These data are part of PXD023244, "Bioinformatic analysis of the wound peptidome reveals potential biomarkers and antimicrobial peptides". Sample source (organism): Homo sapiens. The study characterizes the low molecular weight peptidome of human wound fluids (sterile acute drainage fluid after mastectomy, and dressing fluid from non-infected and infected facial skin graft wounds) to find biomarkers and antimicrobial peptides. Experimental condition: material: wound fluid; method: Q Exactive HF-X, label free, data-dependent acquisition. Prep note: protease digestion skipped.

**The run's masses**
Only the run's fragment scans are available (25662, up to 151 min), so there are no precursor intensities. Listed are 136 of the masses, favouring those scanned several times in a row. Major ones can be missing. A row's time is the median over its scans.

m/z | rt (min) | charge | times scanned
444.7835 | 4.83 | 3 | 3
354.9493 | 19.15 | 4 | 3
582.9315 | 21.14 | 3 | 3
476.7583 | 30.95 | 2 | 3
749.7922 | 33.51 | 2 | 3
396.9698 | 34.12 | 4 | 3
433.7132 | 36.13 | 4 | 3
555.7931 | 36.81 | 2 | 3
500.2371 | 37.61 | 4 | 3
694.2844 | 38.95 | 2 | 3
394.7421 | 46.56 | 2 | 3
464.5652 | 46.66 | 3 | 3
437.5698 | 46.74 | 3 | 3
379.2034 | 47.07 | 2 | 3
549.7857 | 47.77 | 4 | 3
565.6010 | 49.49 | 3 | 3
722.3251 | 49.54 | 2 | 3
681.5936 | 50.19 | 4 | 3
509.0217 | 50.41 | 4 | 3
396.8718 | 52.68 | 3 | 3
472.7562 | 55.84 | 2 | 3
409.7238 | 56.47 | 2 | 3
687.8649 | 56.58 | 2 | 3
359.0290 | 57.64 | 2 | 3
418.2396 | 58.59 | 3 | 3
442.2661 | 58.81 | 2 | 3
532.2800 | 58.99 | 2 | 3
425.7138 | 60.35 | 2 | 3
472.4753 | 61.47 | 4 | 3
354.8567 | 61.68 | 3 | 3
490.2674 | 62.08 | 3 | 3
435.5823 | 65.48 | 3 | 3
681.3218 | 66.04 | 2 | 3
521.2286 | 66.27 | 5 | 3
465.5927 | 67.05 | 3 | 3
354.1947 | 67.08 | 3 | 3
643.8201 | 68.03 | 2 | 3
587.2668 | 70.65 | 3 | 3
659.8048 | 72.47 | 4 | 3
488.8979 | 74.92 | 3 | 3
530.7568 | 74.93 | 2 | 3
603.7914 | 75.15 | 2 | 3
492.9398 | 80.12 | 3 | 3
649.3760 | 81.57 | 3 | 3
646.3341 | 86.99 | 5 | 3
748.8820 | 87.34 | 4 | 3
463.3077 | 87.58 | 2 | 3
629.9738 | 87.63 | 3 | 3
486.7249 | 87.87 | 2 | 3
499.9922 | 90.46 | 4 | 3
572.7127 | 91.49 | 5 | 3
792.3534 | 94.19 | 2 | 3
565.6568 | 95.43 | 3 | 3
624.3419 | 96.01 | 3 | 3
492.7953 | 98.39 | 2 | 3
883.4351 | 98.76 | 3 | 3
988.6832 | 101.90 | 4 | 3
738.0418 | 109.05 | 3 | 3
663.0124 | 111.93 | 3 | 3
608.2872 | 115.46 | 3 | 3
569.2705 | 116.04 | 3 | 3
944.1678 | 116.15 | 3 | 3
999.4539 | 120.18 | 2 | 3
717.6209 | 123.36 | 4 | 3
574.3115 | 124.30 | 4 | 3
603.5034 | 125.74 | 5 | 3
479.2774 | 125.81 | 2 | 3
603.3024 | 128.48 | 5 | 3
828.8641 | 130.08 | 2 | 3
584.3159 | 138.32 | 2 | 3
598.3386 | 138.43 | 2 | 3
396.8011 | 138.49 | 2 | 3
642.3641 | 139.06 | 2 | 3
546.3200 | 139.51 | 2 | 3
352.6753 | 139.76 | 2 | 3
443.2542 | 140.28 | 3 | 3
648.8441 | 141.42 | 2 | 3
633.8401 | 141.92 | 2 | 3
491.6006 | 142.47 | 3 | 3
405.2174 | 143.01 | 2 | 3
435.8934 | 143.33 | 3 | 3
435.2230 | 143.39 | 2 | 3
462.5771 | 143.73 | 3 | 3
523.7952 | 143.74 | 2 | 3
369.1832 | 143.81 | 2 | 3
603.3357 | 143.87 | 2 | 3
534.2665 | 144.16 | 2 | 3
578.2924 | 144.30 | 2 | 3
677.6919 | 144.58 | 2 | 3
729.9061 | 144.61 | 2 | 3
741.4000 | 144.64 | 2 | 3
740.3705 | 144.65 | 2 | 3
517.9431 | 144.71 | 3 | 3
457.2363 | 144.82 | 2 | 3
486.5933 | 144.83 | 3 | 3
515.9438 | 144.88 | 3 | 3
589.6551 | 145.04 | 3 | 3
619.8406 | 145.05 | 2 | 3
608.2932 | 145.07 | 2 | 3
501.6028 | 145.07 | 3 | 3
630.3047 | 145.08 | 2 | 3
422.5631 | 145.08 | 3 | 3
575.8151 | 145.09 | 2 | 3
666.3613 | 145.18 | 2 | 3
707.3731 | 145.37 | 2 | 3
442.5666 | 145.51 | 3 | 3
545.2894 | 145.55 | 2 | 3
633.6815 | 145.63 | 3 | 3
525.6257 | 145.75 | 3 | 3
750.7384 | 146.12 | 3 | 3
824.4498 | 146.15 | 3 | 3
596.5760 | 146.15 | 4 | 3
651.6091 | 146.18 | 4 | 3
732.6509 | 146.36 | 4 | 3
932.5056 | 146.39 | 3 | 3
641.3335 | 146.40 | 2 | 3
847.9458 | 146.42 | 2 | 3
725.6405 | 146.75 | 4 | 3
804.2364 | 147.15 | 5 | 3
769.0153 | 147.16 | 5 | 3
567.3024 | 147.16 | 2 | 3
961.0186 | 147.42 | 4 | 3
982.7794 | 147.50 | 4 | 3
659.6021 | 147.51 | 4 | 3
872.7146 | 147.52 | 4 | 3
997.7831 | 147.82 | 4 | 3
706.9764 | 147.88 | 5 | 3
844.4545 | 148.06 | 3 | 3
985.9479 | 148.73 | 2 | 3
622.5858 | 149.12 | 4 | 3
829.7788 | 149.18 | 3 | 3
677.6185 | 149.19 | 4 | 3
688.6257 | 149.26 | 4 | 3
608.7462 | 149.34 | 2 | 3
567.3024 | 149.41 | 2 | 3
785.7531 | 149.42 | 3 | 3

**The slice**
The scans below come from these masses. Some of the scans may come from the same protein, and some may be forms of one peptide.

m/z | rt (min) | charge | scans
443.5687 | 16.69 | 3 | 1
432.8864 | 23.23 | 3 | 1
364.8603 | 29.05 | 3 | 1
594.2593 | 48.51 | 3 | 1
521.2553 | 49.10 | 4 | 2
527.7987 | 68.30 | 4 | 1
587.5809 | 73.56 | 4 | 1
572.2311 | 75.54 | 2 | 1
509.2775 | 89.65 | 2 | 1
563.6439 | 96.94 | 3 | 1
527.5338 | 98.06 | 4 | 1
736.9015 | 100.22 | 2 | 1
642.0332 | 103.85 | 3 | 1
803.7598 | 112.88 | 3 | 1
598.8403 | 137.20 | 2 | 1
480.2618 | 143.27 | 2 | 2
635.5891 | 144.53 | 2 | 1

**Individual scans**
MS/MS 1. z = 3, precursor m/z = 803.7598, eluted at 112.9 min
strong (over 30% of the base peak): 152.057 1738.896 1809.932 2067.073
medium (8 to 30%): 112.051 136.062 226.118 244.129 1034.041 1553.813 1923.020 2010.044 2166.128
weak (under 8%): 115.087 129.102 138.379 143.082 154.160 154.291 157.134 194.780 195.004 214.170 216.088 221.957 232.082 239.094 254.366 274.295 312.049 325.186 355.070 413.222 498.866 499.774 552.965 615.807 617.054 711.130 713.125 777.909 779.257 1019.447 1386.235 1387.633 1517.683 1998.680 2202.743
What each peak is: 1553.81 y13, 1738.90 y15 +GQ, 1809.93 y16 +A, 1923.02 y17 +L, 2010.04 y18 +S, 2067.07 y19 +G, 1034.04 y19(2+), 2166.13 y20 +V, 143.08 b2 +AA, 244.13 b3 +T, 226.12 b3-H2O, 325.19 b4-H2O, 115.09 a2
Suggested sequence: AATVGSLAGQPLQERAQAWGERL (0.90)

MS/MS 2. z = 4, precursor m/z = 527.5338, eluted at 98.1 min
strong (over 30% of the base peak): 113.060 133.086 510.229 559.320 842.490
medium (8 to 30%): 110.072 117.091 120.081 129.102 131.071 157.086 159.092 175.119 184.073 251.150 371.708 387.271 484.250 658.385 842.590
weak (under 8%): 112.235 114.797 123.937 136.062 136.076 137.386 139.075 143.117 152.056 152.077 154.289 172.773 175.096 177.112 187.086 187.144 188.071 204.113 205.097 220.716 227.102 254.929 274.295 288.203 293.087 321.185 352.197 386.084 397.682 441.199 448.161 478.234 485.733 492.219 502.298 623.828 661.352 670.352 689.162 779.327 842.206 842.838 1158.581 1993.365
What each peak is: 175.12 y1 +R, 288.20 y2 +L, 387.27 y3 +V, 502.30 y4 +D, 559.32 y5 +G, 658.39 y6 +V, 779.33 b7, 321.19 y6-NH3(2+), 120.08 imm(F)
Suggested sequence: FDRTGDSKITLSQVGDVLR (0.90)

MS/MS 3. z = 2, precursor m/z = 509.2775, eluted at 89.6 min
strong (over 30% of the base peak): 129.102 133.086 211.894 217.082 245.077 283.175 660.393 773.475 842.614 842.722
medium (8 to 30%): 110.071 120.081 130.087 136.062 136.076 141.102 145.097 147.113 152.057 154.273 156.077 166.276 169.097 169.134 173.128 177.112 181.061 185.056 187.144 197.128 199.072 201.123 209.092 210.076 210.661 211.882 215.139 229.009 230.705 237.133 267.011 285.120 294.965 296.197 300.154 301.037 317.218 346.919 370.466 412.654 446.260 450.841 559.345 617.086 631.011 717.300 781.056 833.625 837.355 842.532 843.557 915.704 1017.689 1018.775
What each peak is: nothing assigned
Suggested sequence: none found

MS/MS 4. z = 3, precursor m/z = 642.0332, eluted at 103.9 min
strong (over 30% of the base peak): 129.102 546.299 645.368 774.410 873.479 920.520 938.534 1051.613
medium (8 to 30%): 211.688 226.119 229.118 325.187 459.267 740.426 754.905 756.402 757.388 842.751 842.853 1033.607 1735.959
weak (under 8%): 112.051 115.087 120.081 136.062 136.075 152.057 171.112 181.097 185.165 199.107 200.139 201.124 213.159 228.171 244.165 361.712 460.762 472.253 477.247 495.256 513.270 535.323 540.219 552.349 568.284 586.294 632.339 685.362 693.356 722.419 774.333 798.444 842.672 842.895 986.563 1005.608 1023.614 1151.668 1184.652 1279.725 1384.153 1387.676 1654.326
What each peak is: 459.27 y4, 546.30 y5 +S, 645.37 y6 +V, 774.41 y7 +E, 873.48 y8 +V, 986.56 y9 +L, 1184.65 y11 +PT, 228.17 b2 +KV, 552.35 b5 +PQV, 740.43 b7 +ST, 938.53 b9 +PT, 1051.61 b10 +L, 1279.73 b12 +VE, 1735.96 b16, 171.11 y2-H2O, 756.40 y7-H2O, 757.39 y7-NH3, 535.32 b5-NH3, 722.42 b7-H2O, 361.71 b7-H2O(2+), 920.52 b9-H2O, 460.76 b9-H2O(2+), 1033.61 b10-H2O, 1023.61 a10, 181.10 TP-H2O internal, 185.17 LV-CO internal, 199.11 TP internal, 201.12 VE-CO internal, 213.16 LV internal, 226.12 PQ internal, 229.12 VE internal, 325.19 VPQ internal, 472.25 EVSR internal, 513.27 PQVST internal
Suggested sequence: KVPQVSTPTLVEVSRNLG (0.99)

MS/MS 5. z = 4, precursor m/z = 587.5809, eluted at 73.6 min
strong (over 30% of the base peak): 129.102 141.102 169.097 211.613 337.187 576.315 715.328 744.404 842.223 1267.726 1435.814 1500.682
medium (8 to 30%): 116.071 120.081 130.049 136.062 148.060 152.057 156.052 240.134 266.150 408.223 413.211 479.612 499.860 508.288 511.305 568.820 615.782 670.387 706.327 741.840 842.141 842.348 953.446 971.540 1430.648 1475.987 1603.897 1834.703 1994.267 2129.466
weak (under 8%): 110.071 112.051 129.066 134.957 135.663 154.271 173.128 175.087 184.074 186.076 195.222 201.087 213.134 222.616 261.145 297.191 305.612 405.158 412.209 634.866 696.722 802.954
What each peak is: 971.54 y8, 1267.73 y11 +PAK, 1435.81 y13 +PA, 1603.90 y15 +PA, 169.10 b2 +AP, 240.13 b3 +A, 337.19 b4 +P, 408.22 b5 +A, 576.32 b7 +PA, 744.40 b9 +PA, 141.10 a2, 266.15 PAP internal, 297.19 PAK internal
Suggested sequence: APAPAPAPAPAPAPAKPKEEKIDL (0.90)

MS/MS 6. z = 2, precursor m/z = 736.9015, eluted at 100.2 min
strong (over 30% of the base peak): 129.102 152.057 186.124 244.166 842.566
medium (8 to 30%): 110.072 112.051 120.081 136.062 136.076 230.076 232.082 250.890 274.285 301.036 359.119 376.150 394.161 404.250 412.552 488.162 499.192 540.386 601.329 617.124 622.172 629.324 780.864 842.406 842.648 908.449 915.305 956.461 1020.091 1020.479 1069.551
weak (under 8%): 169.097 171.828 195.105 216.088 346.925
What each peak is: 404.25 y4, 230.08 b2 +ND, 359.12 b3 +E, 488.16 b4 +E, 956.46 b8, 1069.55 b9 +L
Suggested sequence: NDEELNKLLGKVT (0.85)

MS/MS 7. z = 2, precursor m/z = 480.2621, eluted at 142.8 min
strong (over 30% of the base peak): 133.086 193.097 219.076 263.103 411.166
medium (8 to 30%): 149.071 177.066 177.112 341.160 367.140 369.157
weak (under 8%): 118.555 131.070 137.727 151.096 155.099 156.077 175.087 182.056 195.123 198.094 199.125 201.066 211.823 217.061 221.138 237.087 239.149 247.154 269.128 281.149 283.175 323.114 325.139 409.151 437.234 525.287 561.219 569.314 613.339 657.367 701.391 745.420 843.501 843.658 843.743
What each peak is: nothing assigned
Suggested sequence: unassigned

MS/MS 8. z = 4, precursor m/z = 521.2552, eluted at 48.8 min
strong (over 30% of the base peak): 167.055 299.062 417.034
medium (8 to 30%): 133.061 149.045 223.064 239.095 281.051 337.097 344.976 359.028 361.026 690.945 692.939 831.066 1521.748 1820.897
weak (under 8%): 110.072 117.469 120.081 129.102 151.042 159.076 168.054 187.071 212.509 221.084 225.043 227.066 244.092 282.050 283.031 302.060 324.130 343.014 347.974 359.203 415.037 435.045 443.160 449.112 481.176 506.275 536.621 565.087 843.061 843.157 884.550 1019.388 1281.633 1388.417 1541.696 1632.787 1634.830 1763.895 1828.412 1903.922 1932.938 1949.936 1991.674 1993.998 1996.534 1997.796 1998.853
What each peak is: 133.06 y1 +N, 187.07 b2 +DA, 324.13 b3 +H, 1521.75 b13, 1634.83 b14 +L, 1820.90 b16 +GE, 1949.94 b17 +E, 244.09 y2-H2O, 159.08 a2, 110.07 imm(H), 120.08 imm(F)
Suggested sequence: DAHKSEVAHRFKDLGEEN (0.90)

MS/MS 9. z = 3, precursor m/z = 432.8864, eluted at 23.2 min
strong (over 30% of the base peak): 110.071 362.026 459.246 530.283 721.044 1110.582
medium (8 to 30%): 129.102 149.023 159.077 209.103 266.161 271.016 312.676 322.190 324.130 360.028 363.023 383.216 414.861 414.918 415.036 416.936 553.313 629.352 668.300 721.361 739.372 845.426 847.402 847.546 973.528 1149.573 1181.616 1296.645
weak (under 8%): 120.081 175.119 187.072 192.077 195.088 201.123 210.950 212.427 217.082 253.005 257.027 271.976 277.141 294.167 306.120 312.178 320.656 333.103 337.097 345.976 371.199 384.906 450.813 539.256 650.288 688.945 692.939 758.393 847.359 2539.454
What each peak is: 322.19 y2 +RF, 459.25 y3 +H, 530.28 y4 +A, 629.35 y5 +V, 758.39 y6 +E, 845.43 y7 +S, 973.53 y8 +K, 1110.58 y9 +H, 1181.62 y10 +A, 187.07 b2 +DA, 324.13 b3 +H, 539.26 b5 +KS, 668.30 b6 +E, 306.12 b3-H2O, 650.29 b6-H2O, 159.08 a2, 1296.65 precursor, 209.10 AH internal, 217.08 SE internal, 266.16 HK internal, 294.17 HR internal, 110.07 imm(H), 120.08 imm(F)
Suggested sequence: DAHKSEVAHRF (0.99)

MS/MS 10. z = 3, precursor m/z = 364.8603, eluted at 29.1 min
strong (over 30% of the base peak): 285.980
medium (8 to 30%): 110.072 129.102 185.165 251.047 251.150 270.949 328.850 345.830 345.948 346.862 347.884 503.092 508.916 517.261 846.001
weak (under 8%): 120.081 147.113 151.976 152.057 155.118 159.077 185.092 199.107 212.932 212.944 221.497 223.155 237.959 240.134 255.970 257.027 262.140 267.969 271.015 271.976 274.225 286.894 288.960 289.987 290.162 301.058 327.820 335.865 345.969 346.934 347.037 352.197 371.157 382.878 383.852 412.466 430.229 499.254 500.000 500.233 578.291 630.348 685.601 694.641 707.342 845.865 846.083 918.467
What each peak is: nothing assigned
Suggested sequence: unassigned

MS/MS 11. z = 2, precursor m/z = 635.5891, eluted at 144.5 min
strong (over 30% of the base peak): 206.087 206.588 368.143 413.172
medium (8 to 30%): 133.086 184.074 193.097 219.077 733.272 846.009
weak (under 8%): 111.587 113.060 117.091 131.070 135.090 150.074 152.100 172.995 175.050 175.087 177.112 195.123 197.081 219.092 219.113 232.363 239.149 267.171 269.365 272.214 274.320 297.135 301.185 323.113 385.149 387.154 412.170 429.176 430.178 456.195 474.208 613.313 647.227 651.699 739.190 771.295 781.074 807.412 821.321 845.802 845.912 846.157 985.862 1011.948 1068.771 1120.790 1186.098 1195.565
What each peak is: nothing assigned
Suggested sequence: unknown

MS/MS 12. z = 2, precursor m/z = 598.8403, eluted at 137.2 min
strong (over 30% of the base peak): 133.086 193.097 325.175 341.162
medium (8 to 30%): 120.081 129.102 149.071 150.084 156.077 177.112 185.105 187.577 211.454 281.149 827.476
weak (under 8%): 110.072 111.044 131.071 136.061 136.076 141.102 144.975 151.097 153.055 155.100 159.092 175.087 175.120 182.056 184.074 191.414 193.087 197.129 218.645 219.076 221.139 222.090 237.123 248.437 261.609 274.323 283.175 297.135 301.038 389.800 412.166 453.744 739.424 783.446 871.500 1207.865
What each peak is: nothing assigned
Suggested sequence: no reliable match

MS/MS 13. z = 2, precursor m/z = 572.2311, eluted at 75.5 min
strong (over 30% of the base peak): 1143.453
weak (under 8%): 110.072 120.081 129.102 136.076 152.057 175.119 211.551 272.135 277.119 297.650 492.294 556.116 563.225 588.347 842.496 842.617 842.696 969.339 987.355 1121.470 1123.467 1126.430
What each peak is: nothing assigned
Suggested sequence: unassigned

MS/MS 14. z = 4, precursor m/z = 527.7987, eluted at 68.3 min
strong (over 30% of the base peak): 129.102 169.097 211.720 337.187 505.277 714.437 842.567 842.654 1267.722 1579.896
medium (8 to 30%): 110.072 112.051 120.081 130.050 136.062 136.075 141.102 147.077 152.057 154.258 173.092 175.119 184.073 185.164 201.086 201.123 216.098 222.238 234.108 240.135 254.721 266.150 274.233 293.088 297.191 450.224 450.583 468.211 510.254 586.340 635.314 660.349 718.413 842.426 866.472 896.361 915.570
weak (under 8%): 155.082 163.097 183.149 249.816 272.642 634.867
Compared with scan 5, this peptide measures about 239.13 Da lighter. The peaks in common include that scan's y11. Moved by the same mass: that scan's b5 to 169.10 (b2 here), b7 to 337.19 (b4 here), b9 to 505.28 (b6 here).
What each peak is: 1267.72 y11, 718.41 y13(2+) +PA, 169.10 b2 +PA, 266.15 b3 +P, 337.19 b4 +A, 505.28 b6 +PA, 866.47 b18-NH3(2+), 141.10 a2, 240.14 APA internal, 297.19 PAK internal
Suggested sequence: PAPAPAPAPAPAKPKEEKIDL (0.90)

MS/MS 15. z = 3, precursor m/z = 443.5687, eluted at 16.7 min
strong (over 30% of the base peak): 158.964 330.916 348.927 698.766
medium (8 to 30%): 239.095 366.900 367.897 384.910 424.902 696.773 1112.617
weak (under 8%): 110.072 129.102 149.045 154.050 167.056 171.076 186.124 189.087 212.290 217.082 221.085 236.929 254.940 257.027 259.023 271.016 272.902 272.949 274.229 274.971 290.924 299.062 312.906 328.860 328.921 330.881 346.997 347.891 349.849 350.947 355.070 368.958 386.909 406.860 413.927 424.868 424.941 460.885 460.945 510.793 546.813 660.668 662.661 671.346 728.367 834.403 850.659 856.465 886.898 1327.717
What each peak is: 671.35 y7, 728.37 y8 +G, 856.47 y9 +K, 1112.62 y12 +AGK, 217.08 b2 +SE, 189.09 a2
Suggested sequence: SEAGKKGPGRPTGS (0.90)

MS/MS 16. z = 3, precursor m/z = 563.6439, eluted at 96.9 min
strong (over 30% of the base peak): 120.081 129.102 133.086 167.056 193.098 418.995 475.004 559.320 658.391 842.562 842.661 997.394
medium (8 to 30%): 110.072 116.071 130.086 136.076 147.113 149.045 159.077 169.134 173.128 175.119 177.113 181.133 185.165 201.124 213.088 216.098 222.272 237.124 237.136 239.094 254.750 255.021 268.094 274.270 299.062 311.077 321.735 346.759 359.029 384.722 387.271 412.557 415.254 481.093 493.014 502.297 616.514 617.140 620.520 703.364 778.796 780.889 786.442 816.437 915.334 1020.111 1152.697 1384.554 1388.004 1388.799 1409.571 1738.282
Compared with scan 2, this peptide measures about 418.20 Da lighter. Recurring here: that scan's y1, y3, y4, y5 and y6.
What each peak is: 175.12 y1 +R, 387.27 y3 +VL, 502.30 y4 +D, 559.32 y5 +G, 658.39 y6 +V, 786.44 y7 +Q, 159.08 b2 +TG, 703.36 b7, 816.44 b8 +L, 384.72 y7-H2O(2+)
Suggested sequence: TGDSKITLSQVGDVLR (0.99)

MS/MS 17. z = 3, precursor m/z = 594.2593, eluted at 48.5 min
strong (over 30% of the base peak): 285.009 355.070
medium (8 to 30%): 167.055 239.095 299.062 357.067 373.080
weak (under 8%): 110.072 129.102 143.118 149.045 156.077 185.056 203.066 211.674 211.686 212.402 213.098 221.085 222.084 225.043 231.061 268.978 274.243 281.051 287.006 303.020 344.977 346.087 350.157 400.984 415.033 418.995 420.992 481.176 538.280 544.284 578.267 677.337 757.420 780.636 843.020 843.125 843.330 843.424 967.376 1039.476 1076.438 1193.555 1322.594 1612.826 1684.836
What each peak is: 156.08 y1 +H, 213.10 y2 +G, 350.16 y3 +H, 578.27 y5 +LD, 677.34 y6 +V, 1193.56 y11, 1322.59 y12 +E, 231.06 b2 +DD, 346.09 b3 +D, 967.38 b9, 1039.48 y10-NH3, 203.07 a2, 110.07 imm(H)
Suggested sequence: DDDLEHQGGHVLDHGH (0.90)

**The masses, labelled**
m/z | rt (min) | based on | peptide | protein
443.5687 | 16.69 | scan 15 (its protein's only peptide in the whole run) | SEAGKKGPGRPTGS | HMGB2 (rests on one peptide)
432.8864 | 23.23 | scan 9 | DAHKSEVAHRF | ALB
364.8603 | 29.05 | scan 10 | unknown | -
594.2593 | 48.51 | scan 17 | DDDLEHQGGHVLDHGH | KNG1
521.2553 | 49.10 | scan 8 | DAHKSEVAHRFKDLGEEN | ALB
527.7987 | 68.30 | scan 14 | PAPAPAPAPAPAKPKEEKIDL | MYL1
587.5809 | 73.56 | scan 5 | APAPAPAPAPAPAPAKPKEEKIDL | MYL1
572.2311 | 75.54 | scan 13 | unknown | -
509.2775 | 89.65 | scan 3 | unknown | -
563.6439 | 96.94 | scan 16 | TGDSKITLSQVGDVLR | MYL1
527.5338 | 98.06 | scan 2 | FDRTGDSKITLSQVGDVLR | MYL1
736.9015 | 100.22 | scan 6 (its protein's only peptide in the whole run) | NDEELNKLLGKVT | H2AC7 (or a close relative) (rests on one peptide)
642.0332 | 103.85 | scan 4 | KVPQVSTPTLVEVSRNLG | ALB
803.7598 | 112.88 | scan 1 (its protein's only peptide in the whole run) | AATVGSLAGQPLQERAQAWGERL | APOE (rests on one peptide)
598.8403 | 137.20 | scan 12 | unknown | -
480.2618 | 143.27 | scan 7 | unknown | -
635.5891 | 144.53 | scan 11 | unknown | -

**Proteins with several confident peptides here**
- Scans 2, 5, 14 and 16: 4 peptides of Myosin light chain 1/3, skeletal muscle isoform (MYL1, P05976). These scans cover residues 17-40 and 62-80 of its 194 residues.
- Scans 4, 8 and 9: 3 peptides of Albumin (ALB, P02768). These scans cover residues 25-42 and 438-455 of its 609 residues.